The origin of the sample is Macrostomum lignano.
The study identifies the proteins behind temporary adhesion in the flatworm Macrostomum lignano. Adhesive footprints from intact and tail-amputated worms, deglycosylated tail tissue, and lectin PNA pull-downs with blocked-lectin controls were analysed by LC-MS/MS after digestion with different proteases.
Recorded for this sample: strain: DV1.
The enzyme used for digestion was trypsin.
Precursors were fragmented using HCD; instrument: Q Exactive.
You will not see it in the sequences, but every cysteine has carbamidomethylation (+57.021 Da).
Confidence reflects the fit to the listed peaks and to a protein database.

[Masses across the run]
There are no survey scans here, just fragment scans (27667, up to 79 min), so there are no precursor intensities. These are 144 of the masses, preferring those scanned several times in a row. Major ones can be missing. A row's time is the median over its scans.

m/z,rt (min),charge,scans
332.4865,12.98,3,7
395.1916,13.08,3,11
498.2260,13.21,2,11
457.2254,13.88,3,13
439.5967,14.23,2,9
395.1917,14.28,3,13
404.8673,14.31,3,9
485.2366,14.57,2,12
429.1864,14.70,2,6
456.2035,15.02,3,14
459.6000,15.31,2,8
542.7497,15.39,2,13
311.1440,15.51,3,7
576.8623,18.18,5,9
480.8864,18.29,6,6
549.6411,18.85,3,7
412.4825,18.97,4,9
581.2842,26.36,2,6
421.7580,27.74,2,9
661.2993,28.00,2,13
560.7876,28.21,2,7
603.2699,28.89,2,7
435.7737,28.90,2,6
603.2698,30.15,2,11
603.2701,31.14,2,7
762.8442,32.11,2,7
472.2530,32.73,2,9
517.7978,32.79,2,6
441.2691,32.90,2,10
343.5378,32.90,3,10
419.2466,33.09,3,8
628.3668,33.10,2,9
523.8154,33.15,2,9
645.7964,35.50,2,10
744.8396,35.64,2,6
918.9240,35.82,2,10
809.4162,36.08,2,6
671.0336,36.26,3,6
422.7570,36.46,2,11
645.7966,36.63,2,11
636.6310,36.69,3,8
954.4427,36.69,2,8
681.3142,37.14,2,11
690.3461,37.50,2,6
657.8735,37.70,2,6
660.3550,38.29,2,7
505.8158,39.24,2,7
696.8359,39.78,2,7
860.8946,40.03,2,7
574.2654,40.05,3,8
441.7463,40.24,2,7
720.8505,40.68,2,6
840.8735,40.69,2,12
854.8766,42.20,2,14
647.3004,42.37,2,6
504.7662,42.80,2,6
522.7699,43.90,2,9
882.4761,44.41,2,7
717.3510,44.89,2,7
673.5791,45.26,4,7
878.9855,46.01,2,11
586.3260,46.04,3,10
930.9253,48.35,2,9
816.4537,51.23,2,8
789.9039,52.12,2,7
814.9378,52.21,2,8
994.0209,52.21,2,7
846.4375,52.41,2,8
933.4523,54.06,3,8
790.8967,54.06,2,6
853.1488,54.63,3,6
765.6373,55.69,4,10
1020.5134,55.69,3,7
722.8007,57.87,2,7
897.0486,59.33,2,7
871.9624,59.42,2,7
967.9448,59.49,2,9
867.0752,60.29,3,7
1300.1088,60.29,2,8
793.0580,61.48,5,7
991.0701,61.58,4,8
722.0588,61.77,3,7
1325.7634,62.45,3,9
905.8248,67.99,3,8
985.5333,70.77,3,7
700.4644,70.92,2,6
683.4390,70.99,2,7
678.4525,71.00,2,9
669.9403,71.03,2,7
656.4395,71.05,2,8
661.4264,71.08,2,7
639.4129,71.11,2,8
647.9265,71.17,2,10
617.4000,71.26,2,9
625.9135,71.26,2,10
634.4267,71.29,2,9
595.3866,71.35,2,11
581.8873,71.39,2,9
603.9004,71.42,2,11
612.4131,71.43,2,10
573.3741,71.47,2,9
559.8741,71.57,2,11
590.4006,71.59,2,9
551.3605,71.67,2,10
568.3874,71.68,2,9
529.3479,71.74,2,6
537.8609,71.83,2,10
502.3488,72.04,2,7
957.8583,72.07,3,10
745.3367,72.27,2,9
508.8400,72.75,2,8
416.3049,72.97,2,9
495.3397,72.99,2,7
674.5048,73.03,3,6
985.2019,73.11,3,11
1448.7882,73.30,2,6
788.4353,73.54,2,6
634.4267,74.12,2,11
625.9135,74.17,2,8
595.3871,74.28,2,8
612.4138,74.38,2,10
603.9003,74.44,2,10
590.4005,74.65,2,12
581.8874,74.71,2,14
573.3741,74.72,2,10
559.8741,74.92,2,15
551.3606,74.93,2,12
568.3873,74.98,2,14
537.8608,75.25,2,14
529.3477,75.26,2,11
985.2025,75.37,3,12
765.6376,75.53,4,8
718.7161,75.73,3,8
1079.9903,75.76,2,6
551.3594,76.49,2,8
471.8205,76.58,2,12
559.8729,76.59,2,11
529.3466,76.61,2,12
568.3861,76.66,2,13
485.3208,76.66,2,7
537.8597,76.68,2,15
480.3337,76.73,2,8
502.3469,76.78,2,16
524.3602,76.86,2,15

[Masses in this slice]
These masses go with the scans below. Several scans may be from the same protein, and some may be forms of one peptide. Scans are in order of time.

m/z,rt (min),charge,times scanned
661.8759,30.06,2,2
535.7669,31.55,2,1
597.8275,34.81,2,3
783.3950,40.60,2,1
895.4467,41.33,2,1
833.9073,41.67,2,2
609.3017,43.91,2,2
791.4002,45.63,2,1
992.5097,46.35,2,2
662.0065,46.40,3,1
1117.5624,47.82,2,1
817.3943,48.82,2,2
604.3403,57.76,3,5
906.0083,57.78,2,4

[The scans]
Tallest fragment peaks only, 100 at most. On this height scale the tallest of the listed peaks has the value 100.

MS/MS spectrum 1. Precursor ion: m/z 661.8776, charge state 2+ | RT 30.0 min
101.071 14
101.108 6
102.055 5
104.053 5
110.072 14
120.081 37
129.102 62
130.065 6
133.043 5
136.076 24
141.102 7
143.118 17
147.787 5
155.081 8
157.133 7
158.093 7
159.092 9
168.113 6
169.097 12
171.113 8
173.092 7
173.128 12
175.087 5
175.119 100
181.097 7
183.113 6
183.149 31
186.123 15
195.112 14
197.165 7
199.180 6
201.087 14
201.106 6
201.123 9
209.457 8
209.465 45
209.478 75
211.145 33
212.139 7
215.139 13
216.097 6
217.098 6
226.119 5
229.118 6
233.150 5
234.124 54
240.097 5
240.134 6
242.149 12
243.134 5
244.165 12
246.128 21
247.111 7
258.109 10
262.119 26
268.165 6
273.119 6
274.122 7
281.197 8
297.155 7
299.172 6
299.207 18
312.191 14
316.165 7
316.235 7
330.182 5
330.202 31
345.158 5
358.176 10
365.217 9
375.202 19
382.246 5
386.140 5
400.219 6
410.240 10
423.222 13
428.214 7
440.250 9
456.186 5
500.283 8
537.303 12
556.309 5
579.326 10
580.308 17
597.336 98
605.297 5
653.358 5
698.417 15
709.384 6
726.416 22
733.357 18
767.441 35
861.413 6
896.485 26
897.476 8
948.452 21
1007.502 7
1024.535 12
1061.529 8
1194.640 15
Fragment ions: 101.071 is imm Q; 101.108 is a1; 102.055 is imm E; 158.093 is y1-NH3; 168.113 is b2-H2O; 169.097 is b2-NH3; 175.119 is y1; 186.123 is b2; 268.165 is int. GIP; 273.119 is y2-NH3; 281.197 is b3-H2O; 299.172 is int. GLQ; 299.207 is b3; 365.217 is int. GIPP; 410.240 is b4-NH3; 423.222 is int. PPLD; 428.214 is int. GLQE; 500.283 is y4; 556.309 is b5; 579.326 is y5-H2O; 580.308 is y5-NH3; 597.336 is y5; 653.358 is parent-NH3^2+; 698.417 is a7; 709.384 is b7-NH3; 726.416 is b7; 767.441 is y7; 896.485 is y8; 1007.502 is y9-NH3; 1024.535 is y9; 1194.640 is y11
Proposed sequence: KGLQEGIPPLDR [secure]
Source protein: Tr-type G domain-containing protein (A0A1I8GCB3)
Likely interfering peptide: NFLSQAGSSAAGGR, 2+, precursor 661.83. Ions: 262.119 is b2; 375.202 is b3; 605.297 is y7; 733.357 is y9; 861.413 is y10; 948.452 is y11; 1061.529 is y12

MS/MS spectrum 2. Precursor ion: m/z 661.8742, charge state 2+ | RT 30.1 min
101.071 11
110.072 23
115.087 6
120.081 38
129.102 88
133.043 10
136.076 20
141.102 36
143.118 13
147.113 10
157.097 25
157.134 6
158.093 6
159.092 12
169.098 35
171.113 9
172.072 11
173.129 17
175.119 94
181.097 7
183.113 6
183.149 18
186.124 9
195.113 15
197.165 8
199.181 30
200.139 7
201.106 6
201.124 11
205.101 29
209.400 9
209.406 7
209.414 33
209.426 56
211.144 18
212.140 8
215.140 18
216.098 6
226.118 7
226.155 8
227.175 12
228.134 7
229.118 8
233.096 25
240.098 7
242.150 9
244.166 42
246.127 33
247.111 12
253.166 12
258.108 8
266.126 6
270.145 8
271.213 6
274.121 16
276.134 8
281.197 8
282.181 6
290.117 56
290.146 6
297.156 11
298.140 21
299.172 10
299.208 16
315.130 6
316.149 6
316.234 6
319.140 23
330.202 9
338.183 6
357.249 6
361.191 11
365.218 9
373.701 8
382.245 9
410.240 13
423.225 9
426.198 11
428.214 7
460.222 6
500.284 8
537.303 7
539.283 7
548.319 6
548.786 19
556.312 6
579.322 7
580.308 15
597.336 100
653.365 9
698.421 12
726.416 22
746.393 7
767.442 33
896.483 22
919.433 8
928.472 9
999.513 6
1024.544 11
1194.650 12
The same precursor as scan 1 and at about the same time. The peaks in common include that scan's b7, y1, y4, y5, y7, y8, y9 and y11.
Fragment ions: 101.071 is imm Q; 158.093 is y1-NH3; 169.098 is b2-NH3; 175.119 is y1; 186.124 is b2; 271.213 is a3; 281.197 is b3-H2O; 282.181 is b3-NH3; 290.146 is y2; 299.172 is int. GLQ; 299.208 is b3; 315.130 is int. QEG; 365.218 is int. GIPP; 410.240 is b4-NH3; 423.225 is int. PPLD; 428.214 is int. GLQE; 500.284 is y4; 539.283 is b5-NH3; 556.312 is b5; 579.322 is y5-H2O; 580.308 is y5-NH3; 597.336 is y5; 653.365 is parent-NH3^2+; 698.421 is a7; 726.416 is b7; 767.442 is y7; 896.483 is y8; 1024.544 is y9; 1194.650 is y11
Proposed sequence: KGLQEGIPPLDR [secure]
Source protein: Tr-type G domain-containing protein (A0A1I8GCB3)

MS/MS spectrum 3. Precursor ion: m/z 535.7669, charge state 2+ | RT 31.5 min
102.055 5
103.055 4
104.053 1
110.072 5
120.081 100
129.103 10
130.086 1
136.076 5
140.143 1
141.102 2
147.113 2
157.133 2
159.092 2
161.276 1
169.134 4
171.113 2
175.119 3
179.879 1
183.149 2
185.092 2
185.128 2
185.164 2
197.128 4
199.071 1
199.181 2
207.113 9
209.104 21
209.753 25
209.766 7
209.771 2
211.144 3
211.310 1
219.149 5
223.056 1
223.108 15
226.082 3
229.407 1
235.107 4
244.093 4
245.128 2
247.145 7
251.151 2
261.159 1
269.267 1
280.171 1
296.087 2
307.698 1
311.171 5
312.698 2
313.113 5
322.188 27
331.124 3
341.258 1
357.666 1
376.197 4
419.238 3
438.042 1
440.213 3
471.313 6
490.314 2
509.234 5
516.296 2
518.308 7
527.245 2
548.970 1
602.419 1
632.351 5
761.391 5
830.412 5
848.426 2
Fragment ions: 102.055 is imm E; 110.072 is imm H; 120.081 is imm F; 169.134 is int. PV-CO; 183.149 is int. LP-CO; 197.128 is int. PV; 207.113 is int. SF-CO; 209.104 is b2; 211.144 is int. LP; 223.108 is y2; 226.082 is int. NE-H2O; 235.107 is int. SF; 244.093 is int. NE; 251.151 is int. HL; 311.171 is int. PVN; 313.113 is int. NES-H2O; 322.188 is b3; 331.124 is int. NES; 419.238 is b4; 440.213 is int. PVNE; 490.314 is a5; 518.308 is b5; 527.245 is int. PVNES; 632.351 is b6; 761.391 is b7; 830.412 is b8-H2O; 848.426 is b8
Proposed sequence: AHLPVNESFG [secure]
Source protein: Tr-type G domain-containing protein (A0A1I8GCB3)

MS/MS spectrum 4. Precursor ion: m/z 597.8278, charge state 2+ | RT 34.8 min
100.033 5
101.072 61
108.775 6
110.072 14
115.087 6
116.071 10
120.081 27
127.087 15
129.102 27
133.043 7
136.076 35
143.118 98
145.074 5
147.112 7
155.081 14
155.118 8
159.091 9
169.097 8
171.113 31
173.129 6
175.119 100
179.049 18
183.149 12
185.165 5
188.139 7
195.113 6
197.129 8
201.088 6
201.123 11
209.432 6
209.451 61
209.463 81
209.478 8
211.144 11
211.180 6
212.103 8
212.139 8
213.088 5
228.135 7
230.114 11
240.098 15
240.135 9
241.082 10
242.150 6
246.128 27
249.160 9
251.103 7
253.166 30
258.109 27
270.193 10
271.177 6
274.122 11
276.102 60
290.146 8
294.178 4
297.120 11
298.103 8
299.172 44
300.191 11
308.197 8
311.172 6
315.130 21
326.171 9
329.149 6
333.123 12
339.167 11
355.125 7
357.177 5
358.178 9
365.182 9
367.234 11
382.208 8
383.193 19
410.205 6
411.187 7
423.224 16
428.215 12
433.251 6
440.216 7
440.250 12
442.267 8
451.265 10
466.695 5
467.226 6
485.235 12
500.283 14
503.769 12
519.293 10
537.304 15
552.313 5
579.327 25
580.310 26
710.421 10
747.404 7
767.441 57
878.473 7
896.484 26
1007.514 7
Relative to scan 2, the neutral mass is about 128.09 Da lighter. Recurring here: that scan's y1, y2, y4, y7 and y8. Shifted by that mass: scan 2's b3 to 171.113 (b2 here), b5 to 428.215 (b4 here).
Fragment ions: 101.072 is imm Q; 143.118 is a2; 171.113 is b2; 175.119 is y1; 271.177 is a3; 290.146 is y2; 297.120 is int. QEG-H2O; 299.172 is b3; 308.197 is int. IPP; 315.130 is int. QEG; 326.171 is int. PLD; 410.205 is b4-H2O; 411.187 is b4-NH3; 423.224 is int. PPLD; 428.215 is b4; 467.226 is b5-H2O; 485.235 is b5; 500.283 is y4; 503.769 is y9-H2O^2+; 579.327 is y5-H2O; 580.310 is b6-H2O; 710.421 is y6; 767.441 is y7; 878.473 is y8-H2O; 896.484 is y8; 1007.514 is y9-NH3
Proposed sequence: GLQEGIPPLDR [secure]
Source protein: Tr-type G domain-containing protein (A0A1I8GCB3)

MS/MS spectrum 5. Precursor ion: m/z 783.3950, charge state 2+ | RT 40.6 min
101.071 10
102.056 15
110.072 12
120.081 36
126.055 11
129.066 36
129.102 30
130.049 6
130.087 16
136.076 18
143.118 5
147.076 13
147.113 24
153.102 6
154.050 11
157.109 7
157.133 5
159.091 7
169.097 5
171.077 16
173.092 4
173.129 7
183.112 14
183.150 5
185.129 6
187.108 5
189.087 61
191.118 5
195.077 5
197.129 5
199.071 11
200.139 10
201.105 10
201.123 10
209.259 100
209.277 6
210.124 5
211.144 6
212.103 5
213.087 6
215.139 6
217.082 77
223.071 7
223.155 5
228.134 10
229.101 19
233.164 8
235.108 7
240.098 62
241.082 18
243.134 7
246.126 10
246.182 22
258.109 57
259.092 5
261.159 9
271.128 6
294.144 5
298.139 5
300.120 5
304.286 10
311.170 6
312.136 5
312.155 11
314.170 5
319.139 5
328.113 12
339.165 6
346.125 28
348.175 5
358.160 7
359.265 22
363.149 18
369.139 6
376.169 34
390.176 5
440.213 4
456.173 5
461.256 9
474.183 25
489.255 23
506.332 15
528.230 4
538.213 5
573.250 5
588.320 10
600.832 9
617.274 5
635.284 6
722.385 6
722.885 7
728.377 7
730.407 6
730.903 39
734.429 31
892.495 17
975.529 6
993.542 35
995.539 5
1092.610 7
Fragment ions: 101.071 is imm Q; 102.056 is imm E; 120.081 is imm F; 129.102 is y1-H2O; 130.087 is y1-NH3; 147.113 is y1; 189.087 is a2; 199.071 is b2-H2O; 217.082 is b2; 246.182 is y2; 328.113 is b3-H2O; 346.125 is b3; 359.265 is y3; 376.169 is int. PMF; 456.173 is b4-H2O; 474.183 is b4; 489.255 is int. PMFI; 506.332 is y4; 573.250 is b5; 588.320 is int. PMFIV; 734.429 is y6; 892.495 is y8; 975.529 is y9-H2O; 993.542 is y9; 1092.610 is y10
Proposed sequence: SEEQVTGTPMFIVK [secure]
Source protein: Tr-type G domain-containing protein (A0A1I8GCB3)

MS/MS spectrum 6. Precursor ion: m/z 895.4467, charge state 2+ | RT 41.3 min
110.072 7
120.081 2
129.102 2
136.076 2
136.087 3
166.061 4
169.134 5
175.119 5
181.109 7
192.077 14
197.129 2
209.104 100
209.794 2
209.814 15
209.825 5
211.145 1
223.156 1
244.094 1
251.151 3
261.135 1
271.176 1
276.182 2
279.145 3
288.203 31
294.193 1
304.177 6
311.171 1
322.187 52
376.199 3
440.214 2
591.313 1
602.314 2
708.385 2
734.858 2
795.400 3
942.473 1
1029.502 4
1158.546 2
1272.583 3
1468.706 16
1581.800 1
Against scan 3, this peptide measures about 719.36 Da heavier. Shared peaks include scan 3's b2 and b3. Shifted by that mass: scan 3's y2 to 942.473 (y8 here).
Fragment ions: 110.072 is imm H; 120.081 is imm F; 169.134 is int. PV-CO; 175.119 is y1; 181.109 is a2; 197.129 is int. PV; 209.104 is b2; 211.145 is int. LP; 223.156 is int. HL-CO; 244.094 is int. NE; 251.151 is int. HL; 271.176 is y2-NH3; 288.203 is y2; 294.193 is a3; 304.177 is b3-H2O; 311.171 is int. PVN; 322.187 is b3; 440.214 is int. PVNE; 591.313 is y5; 734.858 is y13^2+; 795.400 is y7; 942.473 is y8; 1029.502 is y9; 1158.546 is y10; 1272.583 is y11; 1468.706 is y13; 1581.800 is y14
Proposed sequence: AHLPVNESFGFTSDLR [secure]
Source protein: Tr-type G domain-containing protein (A0A1I8GCB3)

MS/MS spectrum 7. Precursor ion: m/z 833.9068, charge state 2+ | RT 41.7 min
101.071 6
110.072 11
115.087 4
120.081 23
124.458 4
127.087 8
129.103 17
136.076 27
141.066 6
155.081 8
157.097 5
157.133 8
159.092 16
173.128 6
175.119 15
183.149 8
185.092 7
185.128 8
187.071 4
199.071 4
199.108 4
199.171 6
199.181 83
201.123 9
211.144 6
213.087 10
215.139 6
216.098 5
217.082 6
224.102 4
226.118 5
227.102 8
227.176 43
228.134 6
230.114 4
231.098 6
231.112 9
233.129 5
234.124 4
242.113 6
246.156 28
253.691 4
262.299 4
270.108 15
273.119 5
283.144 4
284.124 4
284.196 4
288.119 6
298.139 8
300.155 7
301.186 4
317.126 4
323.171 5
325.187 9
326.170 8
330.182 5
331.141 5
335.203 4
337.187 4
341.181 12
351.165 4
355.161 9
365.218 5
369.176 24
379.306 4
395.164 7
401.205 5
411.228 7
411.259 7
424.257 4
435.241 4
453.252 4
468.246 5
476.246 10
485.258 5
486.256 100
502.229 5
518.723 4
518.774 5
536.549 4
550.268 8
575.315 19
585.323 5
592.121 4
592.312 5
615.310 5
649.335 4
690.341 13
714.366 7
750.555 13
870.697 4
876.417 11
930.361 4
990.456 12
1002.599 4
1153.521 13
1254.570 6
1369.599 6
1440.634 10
Fragment ions: 136.076 is imm Y; 159.092 is imm W; 175.119 is y1; 199.181 is a2; 227.176 is b2; 246.156 is y2; 270.108 is int. ADT-H2O; 288.119 is int. ADT; 300.155 is int. LAD; 401.205 is int. LADT; 476.246 is y4; 502.229 is int. WDVT; 575.315 is y5; 690.341 is y6; 876.417 is y7; 990.456 is y8; 1153.521 is y9; 1254.570 is y10; 1369.599 is y11; 1440.634 is y12
Proposed sequence: ILADTYNWDVTEAR [secure]
Source protein: Tr-type G domain-containing protein (A0A1I8GCB3)

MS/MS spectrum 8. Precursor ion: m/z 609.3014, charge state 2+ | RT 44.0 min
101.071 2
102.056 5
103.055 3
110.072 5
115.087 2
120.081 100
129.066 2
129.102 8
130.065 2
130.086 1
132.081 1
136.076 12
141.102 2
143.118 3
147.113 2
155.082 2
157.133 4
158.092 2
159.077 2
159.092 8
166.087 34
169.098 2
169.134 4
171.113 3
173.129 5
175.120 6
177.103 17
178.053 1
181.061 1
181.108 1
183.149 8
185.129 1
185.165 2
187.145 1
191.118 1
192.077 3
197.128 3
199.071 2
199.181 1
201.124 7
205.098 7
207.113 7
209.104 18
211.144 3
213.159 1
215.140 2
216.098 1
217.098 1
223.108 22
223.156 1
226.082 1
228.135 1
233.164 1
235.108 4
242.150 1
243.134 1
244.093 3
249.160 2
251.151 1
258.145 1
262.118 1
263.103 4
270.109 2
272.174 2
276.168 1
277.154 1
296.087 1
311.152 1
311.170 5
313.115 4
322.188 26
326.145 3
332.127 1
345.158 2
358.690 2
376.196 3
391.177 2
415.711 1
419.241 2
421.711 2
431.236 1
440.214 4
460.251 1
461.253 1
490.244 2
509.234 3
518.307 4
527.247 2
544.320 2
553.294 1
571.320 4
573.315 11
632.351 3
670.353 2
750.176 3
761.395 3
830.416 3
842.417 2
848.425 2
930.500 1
Relative to scan 3, the neutral mass is about 147.07 Da heavier. The peaks in common include scan 3's b2, b3, b4, b5, b6, b7 and b8.
Fragment ions: 102.056 is imm E; 110.072 is imm H; 120.081 is imm F; 166.087 is y1; 169.134 is int. PV-CO; 181.108 is a2; 183.149 is int. LP-CO; 197.128 is int. PV; 205.098 is y2-H2O; 207.113 is int. SF-CO; 209.104 is b2; 211.144 is int. LP; 216.098 is int. NE-CO; 217.098 is int. SF-H2O; 223.108 is y2; 223.156 is int. HL-CO; 226.082 is int. NE-H2O; 235.108 is int. SF; 244.093 is int. NE; 251.151 is int. HL; 311.170 is int. PVN; 322.188 is b3; 415.711 is b8-H2O^2+; 419.241 is b4; 440.214 is int. PVNE; 518.307 is b5; 527.247 is int. PVNES; 632.351 is b6; 761.395 is b7; 830.416 is b8-H2O; 848.425 is b8
Proposed sequence: AHLPVNESFGF [secure]
Source protein: Tr-type G domain-containing protein (A0A1I8GCB3)

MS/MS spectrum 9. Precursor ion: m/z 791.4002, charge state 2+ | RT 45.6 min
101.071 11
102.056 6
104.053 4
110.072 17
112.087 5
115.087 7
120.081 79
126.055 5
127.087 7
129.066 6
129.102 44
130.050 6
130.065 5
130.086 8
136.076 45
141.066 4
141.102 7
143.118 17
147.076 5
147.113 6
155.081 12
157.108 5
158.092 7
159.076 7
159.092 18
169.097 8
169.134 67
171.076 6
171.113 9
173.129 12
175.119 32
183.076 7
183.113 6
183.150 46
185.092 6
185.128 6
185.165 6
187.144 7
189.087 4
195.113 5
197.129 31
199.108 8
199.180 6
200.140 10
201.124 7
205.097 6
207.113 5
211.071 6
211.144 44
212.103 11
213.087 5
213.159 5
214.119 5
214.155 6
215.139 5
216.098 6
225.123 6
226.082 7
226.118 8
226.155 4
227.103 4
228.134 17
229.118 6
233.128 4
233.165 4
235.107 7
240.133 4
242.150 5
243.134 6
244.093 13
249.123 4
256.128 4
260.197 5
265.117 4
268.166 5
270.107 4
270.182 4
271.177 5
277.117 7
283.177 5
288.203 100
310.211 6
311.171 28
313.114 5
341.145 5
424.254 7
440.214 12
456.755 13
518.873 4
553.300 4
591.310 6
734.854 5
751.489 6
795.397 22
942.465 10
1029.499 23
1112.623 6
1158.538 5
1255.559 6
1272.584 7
Relative to scan 6, the neutral mass is about 208.09 Da lighter. Recurring here: scan 6's y2, y5, y7, y8, y9, y10, y11 and y13^2+.
Fragment ions: 102.056 is imm E; 112.087 is imm R-NH3; 120.081 is imm F; 157.108 is y1-H2O; 158.092 is y1-NH3; 175.119 is y1; 183.150 is a2; 211.144 is b2; 271.177 is y2-NH3; 288.203 is y2; 310.211 is b3; 311.171 is int. PVN; 424.254 is b4; 440.214 is int. PVNE; 553.300 is b5; 591.310 is y5; 734.854 is y13^2+; 795.397 is y7; 942.465 is y8; 1029.499 is y9; 1158.538 is y10; 1255.559 is y11-NH3; 1272.584 is y11
Proposed sequence: LPVNESFGFTSDLR [secure]
Source protein: Tr-type G domain-containing protein (A0A1I8GCB3)

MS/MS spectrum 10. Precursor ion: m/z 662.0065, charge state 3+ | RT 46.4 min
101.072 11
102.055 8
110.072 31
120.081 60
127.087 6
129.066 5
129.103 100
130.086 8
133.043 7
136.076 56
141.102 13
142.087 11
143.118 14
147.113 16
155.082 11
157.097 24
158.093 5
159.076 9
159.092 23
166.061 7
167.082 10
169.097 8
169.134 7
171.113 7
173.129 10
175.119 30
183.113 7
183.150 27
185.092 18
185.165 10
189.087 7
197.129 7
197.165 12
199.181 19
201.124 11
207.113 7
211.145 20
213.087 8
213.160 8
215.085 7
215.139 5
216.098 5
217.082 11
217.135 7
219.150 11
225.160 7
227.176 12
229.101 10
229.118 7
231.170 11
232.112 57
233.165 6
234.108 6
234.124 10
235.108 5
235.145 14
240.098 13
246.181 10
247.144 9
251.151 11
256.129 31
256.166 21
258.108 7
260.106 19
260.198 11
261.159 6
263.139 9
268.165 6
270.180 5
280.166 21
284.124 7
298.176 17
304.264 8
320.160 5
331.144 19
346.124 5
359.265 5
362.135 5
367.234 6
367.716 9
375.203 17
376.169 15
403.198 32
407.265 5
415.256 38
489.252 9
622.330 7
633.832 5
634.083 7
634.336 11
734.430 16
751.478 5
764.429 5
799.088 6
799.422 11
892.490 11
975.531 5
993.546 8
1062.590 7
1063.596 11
Relative to scan 5, this peptide measures about 418.22 Da heavier. Recurring here: scan 5's y1, y2, y3, y6, y8 and y9.
Fragment ions: 101.072 is imm Q; 102.055 is imm E; 120.081 is imm F; 129.103 is a2; 130.086 is y1-NH3; 136.076 is imm Y; 147.113 is y1; 157.097 is b2; 246.181 is y2; 256.129 is int. GTP; 256.166 is b3; 346.124 is int. SEE; 359.265 is y3; 367.716 is y6^2+; 376.169 is int. PMF; 489.252 is int. PMFI; 734.430 is y6; 892.490 is y8; 975.531 is y9-H2O; 993.546 is y9
Proposed sequence: GVVYSEEQVTGTPMFIVK [probable]
Source protein: Tr-type G domain-containing protein (A0A1I8GCB3)

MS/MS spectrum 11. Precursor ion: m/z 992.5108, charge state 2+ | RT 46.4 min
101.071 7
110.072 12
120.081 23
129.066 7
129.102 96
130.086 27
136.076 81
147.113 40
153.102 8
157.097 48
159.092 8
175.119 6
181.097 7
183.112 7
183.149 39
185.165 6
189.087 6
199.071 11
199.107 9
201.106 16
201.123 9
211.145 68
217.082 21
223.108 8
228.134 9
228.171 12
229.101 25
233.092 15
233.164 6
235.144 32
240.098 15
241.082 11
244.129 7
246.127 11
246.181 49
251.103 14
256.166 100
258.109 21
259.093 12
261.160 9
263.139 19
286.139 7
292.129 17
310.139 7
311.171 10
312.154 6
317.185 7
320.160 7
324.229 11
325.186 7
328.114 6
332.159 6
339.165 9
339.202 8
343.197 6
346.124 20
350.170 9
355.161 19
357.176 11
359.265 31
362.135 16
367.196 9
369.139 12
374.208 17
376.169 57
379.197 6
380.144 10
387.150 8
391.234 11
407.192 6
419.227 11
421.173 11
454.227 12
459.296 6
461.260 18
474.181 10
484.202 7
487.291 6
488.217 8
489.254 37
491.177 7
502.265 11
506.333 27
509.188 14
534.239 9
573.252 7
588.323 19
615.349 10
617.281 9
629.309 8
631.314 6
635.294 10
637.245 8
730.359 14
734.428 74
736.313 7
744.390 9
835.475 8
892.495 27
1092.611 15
Same neutral mass as scan 10, at another charge and at about the same time. Recurring here: scan 10's b2, b3, y1, y2, y3, y6 and y8.
Fragment ions: 101.071 is imm Q; 120.081 is imm F; 129.102 is a2; 130.086 is y1-NH3; 136.076 is imm Y; 147.113 is y1; 157.097 is b2; 228.171 is a3; 246.181 is y2; 256.166 is b3; 328.114 is int. SEE-H2O; 332.159 is int. VYS-H2O; 339.165 is int. EQV-H2O; 346.124 is int. SEE; 350.170 is int. VYS; 357.176 is int. EQV; 359.265 is y3; 362.135 is int. YSE-H2O; 369.139 is int. EEQ-H2O; 376.169 is int. PMF; 380.144 is int. YSE; 387.150 is int. EEQ; 391.234 is a4; 419.227 is b4; 474.181 is int. SEEQ; 489.254 is int. PMFI; 506.333 is y4; 509.188 is int. YSEE; 588.323 is int. PMFIV; 734.428 is y6; 835.475 is y7; 892.495 is y8; 1092.611 is y10
Proposed sequence: GVVYSEEQVTGTPMFIVK [secure]
Source protein: Tr-type G domain-containing protein (A0A1I8GCB3)

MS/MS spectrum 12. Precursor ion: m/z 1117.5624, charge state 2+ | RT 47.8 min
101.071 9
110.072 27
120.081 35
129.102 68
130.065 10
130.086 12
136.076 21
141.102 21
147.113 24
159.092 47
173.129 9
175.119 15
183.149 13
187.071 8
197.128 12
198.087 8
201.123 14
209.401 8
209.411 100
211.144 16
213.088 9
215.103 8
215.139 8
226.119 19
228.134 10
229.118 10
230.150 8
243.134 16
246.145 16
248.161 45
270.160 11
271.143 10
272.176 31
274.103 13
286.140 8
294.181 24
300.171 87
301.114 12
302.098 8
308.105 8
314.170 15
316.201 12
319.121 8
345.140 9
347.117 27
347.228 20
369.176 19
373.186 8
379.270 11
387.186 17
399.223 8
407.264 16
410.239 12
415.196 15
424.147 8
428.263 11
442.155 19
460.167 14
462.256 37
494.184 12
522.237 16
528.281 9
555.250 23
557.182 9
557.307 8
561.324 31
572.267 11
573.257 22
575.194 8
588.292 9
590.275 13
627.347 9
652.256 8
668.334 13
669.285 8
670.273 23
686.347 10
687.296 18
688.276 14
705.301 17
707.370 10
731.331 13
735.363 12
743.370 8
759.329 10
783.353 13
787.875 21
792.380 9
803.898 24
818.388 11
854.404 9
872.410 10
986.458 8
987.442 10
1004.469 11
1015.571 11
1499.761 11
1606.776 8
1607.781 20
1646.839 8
Fragment ions: 120.081 is imm F; 129.102 is y1-H2O; 130.086 is y1-NH3; 147.113 is y1; 159.092 is imm W; 230.150 is y2-H2O; 248.161 is y2; 314.170 is int. VVD; 347.228 is y3; 428.263 is b3; 462.256 is y4; 494.184 is int. WCF; 561.324 is y5; 588.292 is b4; 707.370 is a5; 731.331 is b13^2+; 735.363 is b5; 787.875 is b14^2+; 792.380 is b6; 872.410 is b7-NH3; 986.458 is b8-H2O; 987.442 is b8-NH3; 1004.469 is b8; 1015.571 is y10; 1499.761 is y15; 1646.839 is y16
Proposed sequence: KIWCFGPDTNGANLVVDVTK [secure]
Source protein: Tr-type G domain-containing protein (A0A1I8GCB3)

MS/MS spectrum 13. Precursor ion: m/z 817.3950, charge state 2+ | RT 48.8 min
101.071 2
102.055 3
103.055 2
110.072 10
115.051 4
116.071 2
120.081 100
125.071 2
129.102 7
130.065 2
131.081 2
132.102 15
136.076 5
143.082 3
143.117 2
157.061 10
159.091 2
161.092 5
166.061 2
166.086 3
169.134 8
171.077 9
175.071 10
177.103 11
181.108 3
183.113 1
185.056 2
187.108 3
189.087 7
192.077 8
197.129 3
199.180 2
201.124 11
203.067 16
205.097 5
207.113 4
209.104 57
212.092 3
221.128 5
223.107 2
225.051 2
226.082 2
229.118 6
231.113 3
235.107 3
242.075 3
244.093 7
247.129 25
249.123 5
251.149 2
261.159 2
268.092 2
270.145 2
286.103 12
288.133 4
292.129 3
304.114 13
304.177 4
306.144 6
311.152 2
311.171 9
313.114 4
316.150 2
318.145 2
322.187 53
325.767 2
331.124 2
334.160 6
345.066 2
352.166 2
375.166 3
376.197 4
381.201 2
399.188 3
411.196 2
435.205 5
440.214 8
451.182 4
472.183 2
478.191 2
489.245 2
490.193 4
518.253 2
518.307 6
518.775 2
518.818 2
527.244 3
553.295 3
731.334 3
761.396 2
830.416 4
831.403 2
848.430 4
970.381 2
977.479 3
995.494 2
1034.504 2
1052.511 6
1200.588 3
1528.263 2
Compared with scan 6, this peptide measures about 156.10 Da lighter. Recurring here: scan 6's b2 and b3. Shifted by that mass: that scan's y2 to 132.102 (y1 here), y5 to 435.205 (y4 here).
Fragment ions: 102.055 is imm E; 110.072 is imm H; 120.081 is imm F; 132.102 is y1; 161.092 is int. TS-CO; 169.134 is int. PV-CO; 171.077 is int. TS-H2O; 175.071 is int. SD-CO; 177.103 is int. FG-CO; 181.108 is a2; 185.056 is int. SD-H2O; 189.087 is int. TS; 197.129 is int. PV; 203.067 is int. SD; 205.097 is int. FG; 207.113 is int. SF-CO; 209.104 is b2; 221.128 is int. FT-CO; 226.082 is int. NE-H2O; 229.118 is y2-H2O; 231.113 is int. FT-H2O; 235.107 is int. SF; 244.093 is int. NE; 247.129 is y2; 249.123 is int. FT; 251.149 is int. HL; 286.103 is int. TSD-H2O; 288.133 is int. GFT-H2O; 292.129 is int. SFG; 304.114 is int. TSD; 304.177 is b3-H2O; 306.144 is int. GFT; 311.171 is int. PVN; 313.114 is int. NES-H2O; 316.150 is y3-H2O; 322.187 is b3; 331.124 is int. NES; 334.160 is y3; 352.166 is int. FGF; 381.201 is b7^2+; 435.205 is y4; 440.214 is int. PVNE; 451.182 is int. FTSD; 478.191 is int. NESF; 489.245 is b9-H2O^2+; 518.253 is b10-NH3^2+; 518.307 is b5; 527.244 is int. PVNES; 761.396 is b7; 830.416 is b8-H2O; 831.403 is b8-NH3; 848.430 is b8; 977.479 is b9-H2O; 995.494 is b9; 1034.504 is b10-H2O; 1052.511 is b10
Proposed sequence: AHLPVNESFGFTSDL [secure]
Source protein: Tr-type G domain-containing protein (A0A1I8GCB3)

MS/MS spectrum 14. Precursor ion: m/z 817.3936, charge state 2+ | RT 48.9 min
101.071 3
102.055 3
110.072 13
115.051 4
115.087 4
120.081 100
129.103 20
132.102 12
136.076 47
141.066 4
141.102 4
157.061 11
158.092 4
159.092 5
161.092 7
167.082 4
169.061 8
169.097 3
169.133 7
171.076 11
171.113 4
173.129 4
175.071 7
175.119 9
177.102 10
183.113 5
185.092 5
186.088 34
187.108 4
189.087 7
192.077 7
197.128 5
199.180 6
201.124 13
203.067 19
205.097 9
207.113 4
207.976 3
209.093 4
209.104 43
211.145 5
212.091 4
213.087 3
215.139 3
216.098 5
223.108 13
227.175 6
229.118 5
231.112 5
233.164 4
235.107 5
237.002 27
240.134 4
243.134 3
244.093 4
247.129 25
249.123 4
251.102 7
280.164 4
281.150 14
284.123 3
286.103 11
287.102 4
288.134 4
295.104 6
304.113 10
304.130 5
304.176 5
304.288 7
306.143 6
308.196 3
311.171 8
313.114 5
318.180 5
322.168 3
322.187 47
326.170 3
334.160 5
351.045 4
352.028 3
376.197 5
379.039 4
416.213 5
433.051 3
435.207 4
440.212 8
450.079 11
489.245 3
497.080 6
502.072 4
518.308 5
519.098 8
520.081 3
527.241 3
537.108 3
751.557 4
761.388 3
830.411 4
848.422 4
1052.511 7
Same precursor as scan 13 and at about the same time. The peaks in common include that scan's b5, b7, b8, b10, y1, y2, y3 and y4.
Fragment ions: 102.055 is imm E; 110.072 is imm H; 120.081 is imm F; 132.102 is y1; 209.104 is b2; 229.118 is y2-H2O; 247.129 is y2; 286.103 is int. TSD-H2O; 288.134 is int. GFT-H2O; 304.113 is int. TSD; 304.176 is b3-H2O; 306.143 is int. GFT; 311.171 is int. PVN; 322.187 is b3; 334.160 is y3; 435.207 is y4; 440.212 is int. PVNE; 489.245 is b9-H2O^2+; 518.308 is b5; 761.388 is b7; 830.411 is b8-H2O; 848.422 is b8; 1052.511 is b10
Proposed sequence: AHLPVNESFGFTSDL [secure]
Source protein: Tr-type G domain-containing protein (A0A1I8GCB3)

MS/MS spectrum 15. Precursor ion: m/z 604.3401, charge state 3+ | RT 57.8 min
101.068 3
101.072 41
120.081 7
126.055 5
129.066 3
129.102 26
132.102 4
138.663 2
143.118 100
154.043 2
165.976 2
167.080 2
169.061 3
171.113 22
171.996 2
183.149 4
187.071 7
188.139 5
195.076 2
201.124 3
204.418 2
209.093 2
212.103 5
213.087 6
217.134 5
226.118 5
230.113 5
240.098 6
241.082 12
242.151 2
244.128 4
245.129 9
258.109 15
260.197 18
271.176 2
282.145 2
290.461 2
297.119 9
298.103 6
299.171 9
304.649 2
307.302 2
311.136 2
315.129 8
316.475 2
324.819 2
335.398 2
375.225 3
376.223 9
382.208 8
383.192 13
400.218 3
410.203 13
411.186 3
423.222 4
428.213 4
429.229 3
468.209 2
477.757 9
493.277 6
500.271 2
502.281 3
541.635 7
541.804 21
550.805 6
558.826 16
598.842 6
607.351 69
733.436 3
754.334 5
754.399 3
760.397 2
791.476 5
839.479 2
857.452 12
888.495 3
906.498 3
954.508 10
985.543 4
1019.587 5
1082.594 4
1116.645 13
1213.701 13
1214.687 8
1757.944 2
Compared with scan 4, the neutral mass is about 616.36 Da heavier. The peaks in common include that scan's b2, b3 and b4. Shifted by that mass: scan 4's y1 to 791.476 (y6 here), y2 to 906.498 (y7 here), y4 to 1116.645 (y9 here).
Fragment ions: 101.072 is imm Q; 120.081 is imm F; 132.102 is y1; 143.118 is a2; 169.061 is int. EG-H2O; 171.113 is b2; 187.071 is int. EG; 230.113 is int. QE-CO; 240.098 is int. QE-H2O; 242.151 is int. LQ; 244.128 is int. DK; 258.109 is int. QE; 260.197 is y2; 271.176 is a3; 282.145 is b3-NH3; 297.119 is int. QEG-H2O; 299.171 is b3; 315.129 is int. QEG; 375.225 is y3; 400.218 is a4; 410.203 is b4-H2O; 411.186 is b4-NH3; 423.222 is int. PPLD; 428.213 is b4; 468.209 is b5-NH3; 558.826 is y9^2+; 598.842 is y10-NH3^2+; 607.351 is y10^2+; 791.476 is y6; 888.495 is b9-NH3; 906.498 is y7; 1019.587 is y8; 1116.645 is y9; 1213.701 is y10
Proposed sequence: GLQEGIPPLDRFLDKL [secure]
Source protein: Tr-type G domain-containing protein (A0A1I8GCB3)

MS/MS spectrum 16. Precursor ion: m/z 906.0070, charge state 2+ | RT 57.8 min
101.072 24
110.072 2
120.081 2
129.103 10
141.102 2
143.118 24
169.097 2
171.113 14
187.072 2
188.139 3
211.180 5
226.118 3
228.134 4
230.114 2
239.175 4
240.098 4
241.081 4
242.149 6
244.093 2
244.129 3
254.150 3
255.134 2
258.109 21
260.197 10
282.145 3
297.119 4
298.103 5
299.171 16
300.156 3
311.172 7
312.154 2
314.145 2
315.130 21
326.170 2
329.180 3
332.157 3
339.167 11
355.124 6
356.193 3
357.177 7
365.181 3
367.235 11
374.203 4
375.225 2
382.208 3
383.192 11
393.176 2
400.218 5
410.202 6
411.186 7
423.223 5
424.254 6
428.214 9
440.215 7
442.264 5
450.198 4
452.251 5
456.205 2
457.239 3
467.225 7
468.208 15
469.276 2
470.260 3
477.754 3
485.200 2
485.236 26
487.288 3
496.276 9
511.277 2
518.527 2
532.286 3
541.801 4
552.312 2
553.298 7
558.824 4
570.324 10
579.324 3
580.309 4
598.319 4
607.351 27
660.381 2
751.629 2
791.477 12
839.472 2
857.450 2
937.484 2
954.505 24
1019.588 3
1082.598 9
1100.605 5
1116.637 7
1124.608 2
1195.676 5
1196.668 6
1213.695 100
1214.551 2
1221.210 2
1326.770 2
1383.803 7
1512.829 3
Same neutral mass as scan 15, at another charge and at about the same time. Shared peaks include scan 15's y2, y3, y6, y8, y9, y9^2+, y10 and y10^2+.
Fragment ions: 101.072 is imm Q; 120.081 is imm F; 143.118 is a2; 171.113 is b2; 187.072 is int. EG; 230.114 is int. QE-CO; 240.098 is int. QE-H2O; 242.149 is int. LQ; 244.129 is int. DK; 258.109 is int. QE; 260.197 is y2; 282.145 is b3-NH3; 297.119 is int. QEG-H2O; 299.171 is b3; 300.156 is int. EGI; 315.130 is int. QEG; 326.170 is int. PLD; 375.225 is y3; 400.218 is a4; 410.202 is b4-H2O; 411.186 is b4-NH3; 423.223 is int. PPLD; 428.214 is b4; 457.239 is a5; 467.225 is b5-H2O; 468.208 is b5-NH3; 485.236 is b5; 532.286 is int. LDRF; 558.824 is y9^2+; 570.324 is a6; 579.324 is int. PPLDR; 580.309 is b6-H2O; 598.319 is b6; 607.351 is y10^2+; 791.477 is y6; 1019.588 is y8; 1116.637 is y9; 1195.676 is y10-H2O; 1196.668 is y10-NH3; 1213.695 is y10; 1326.770 is y11; 1383.803 is y12; 1512.829 is y13
Proposed sequence: GLQEGIPPLDRFLDKL [secure]
Source protein: Tr-type G domain-containing protein (A0A1I8GCB3)

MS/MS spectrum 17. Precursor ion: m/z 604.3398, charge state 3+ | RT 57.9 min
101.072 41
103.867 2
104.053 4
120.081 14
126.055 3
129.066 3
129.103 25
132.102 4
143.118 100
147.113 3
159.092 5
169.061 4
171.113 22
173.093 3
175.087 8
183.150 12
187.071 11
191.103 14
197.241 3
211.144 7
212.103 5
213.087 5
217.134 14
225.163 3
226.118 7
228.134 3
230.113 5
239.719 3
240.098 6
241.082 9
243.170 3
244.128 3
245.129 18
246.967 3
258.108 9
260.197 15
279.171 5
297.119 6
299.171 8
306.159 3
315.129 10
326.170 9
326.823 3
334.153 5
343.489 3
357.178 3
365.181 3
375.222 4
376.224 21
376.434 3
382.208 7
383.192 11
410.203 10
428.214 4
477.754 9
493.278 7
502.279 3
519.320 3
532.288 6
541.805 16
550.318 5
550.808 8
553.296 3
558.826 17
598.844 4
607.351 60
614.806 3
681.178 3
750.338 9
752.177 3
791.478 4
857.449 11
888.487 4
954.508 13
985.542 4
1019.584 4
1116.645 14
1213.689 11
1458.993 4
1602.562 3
Same precursor as scan 15 and at about the same time. The peaks in common include that scan's y2, y3, y6, y8, y9, y9^2+, y10 and y10^2+.
Fragment ions: 101.072 is imm Q; 120.081 is imm F; 132.102 is y1; 143.118 is a2; 169.061 is int. EG-H2O; 171.113 is b2; 183.150 is int. IP-CO; 187.071 is int. EG; 211.144 is int. IP; 230.113 is int. QE-CO; 240.098 is int. QE-H2O; 243.170 is y2-NH3; 244.128 is int. DK; 258.108 is int. QE; 260.197 is y2; 297.119 is int. QEG-H2O; 299.171 is b3; 315.129 is int. QEG; 326.170 is int. PLD; 375.222 is y3; 410.203 is b4-H2O; 428.214 is b4; 532.288 is int. LDRF; 558.826 is y9^2+; 598.844 is y10-NH3^2+; 607.351 is y10^2+; 791.478 is y6; 888.487 is b9-NH3; 1019.584 is y8; 1116.645 is y9; 1213.689 is y10
Proposed sequence: GLQEGIPPLDRFLDKL [secure]
Source protein: Tr-type G domain-containing protein (A0A1I8GCB3)

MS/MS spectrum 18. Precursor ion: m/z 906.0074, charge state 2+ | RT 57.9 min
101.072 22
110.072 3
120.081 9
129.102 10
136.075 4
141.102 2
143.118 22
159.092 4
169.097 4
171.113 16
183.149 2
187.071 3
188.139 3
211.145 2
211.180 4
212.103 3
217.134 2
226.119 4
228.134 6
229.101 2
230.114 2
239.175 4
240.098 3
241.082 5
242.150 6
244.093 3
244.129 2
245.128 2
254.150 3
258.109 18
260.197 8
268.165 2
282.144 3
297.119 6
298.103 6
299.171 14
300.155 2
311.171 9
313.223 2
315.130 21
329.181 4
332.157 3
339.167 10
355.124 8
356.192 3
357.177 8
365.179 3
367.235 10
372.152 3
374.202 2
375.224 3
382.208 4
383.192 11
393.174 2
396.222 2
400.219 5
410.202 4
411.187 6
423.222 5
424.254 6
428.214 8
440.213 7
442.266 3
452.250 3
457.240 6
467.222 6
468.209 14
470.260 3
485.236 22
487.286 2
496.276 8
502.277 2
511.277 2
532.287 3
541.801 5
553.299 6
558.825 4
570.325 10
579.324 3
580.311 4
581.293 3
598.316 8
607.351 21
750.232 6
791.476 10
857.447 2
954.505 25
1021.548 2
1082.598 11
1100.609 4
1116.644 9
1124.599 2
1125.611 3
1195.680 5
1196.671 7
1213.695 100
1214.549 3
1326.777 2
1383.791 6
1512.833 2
Same precursor as scan 16 and at about the same time. Shared peaks include that scan's y6, y9, y9^2+, y10, y10^2+, y11, y12 and y13.
Fragment ions: 101.072 is imm Q; 120.081 is imm F; 143.118 is a2; 171.113 is b2; 183.149 is int. IP-CO; 187.071 is int. EG; 211.145 is int. IP; 230.114 is int. QE-CO; 240.098 is int. QE-H2O; 242.150 is int. LQ; 244.129 is int. DK; 258.109 is int. QE; 260.197 is y2; 268.165 is int. GIP; 282.144 is b3-NH3; 297.119 is int. QEG-H2O; 299.171 is b3; 300.155 is int. EGI; 315.130 is int. QEG; 375.224 is y3; 400.219 is a4; 410.202 is b4-H2O; 411.187 is b4-NH3; 423.222 is int. PPLD; 428.214 is b4; 457.240 is a5; 467.222 is b5-H2O; 468.209 is b5-NH3; 485.236 is b5; 532.287 is int. LDRF; 558.825 is y9^2+; 570.325 is a6; 579.324 is int. PPLDR; 580.311 is b6-H2O; 581.293 is b6-NH3; 598.316 is b6; 607.351 is y10^2+; 791.476 is y6; 1116.644 is y9; 1195.680 is y10-H2O; 1196.671 is y10-NH3; 1213.695 is y10; 1326.777 is y11; 1383.791 is y12; 1512.833 is y13
Proposed sequence: GLQEGIPPLDRFLDKL [secure]
Source protein: Tr-type G domain-containing protein (A0A1I8GCB3)

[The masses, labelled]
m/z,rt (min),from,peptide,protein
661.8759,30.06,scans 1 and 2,KGLQEGIPPLDR,Tr-type G domain-containing protein (A0A1I8GCB3)
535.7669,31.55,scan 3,AHLPVNESFG,Tr-type G domain-containing protein (A0A1I8GCB3)
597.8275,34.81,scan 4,GLQEGIPPLDR,Tr-type G domain-containing protein (A0A1I8GCB3)
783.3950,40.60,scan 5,SEEQVTGTPMFIVK,Tr-type G domain-containing protein (A0A1I8GCB3)
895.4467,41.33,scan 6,AHLPVNESFGFTSDLR,Tr-type G domain-containing protein (A0A1I8GCB3)
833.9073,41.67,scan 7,ILADTYNWDVTEAR,Tr-type G domain-containing protein (A0A1I8GCB3)
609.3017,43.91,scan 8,AHLPVNESFGF,Tr-type G domain-containing protein (A0A1I8GCB3)
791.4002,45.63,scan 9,LPVNESFGFTSDLR,Tr-type G domain-containing protein (A0A1I8GCB3)
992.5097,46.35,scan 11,GVVYSEEQVTGTPMFIVK,Tr-type G domain-containing protein (A0A1I8GCB3)
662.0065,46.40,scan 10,GVVYSEEQVTGTPMFIVK,Tr-type G domain-containing protein (A0A1I8GCB3)
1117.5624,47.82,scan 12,KIWCFGPDTNGANLVVDVTK,Tr-type G domain-containing protein (A0A1I8GCB3)
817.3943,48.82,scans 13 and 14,AHLPVNESFGFTSDL,Tr-type G domain-containing protein (A0A1I8GCB3)
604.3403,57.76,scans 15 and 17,GLQEGIPPLDRFLDKL,Tr-type G domain-containing protein (A0A1I8GCB3)
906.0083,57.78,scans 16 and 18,GLQEGIPPLDRFLDKL,Tr-type G domain-containing protein (A0A1I8GCB3)

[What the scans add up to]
- Scans 1, 2, 3, 4, 5, 6, 7, 8, 9, 10, 11, 12, 13, 14, 15, 16, 17 and 18: 12 peptides of Tr-type G domain-containing protein (A0A1I8GCB3). These scans cover residues 625-658, 759-792 and 833-849 of its 849 residues.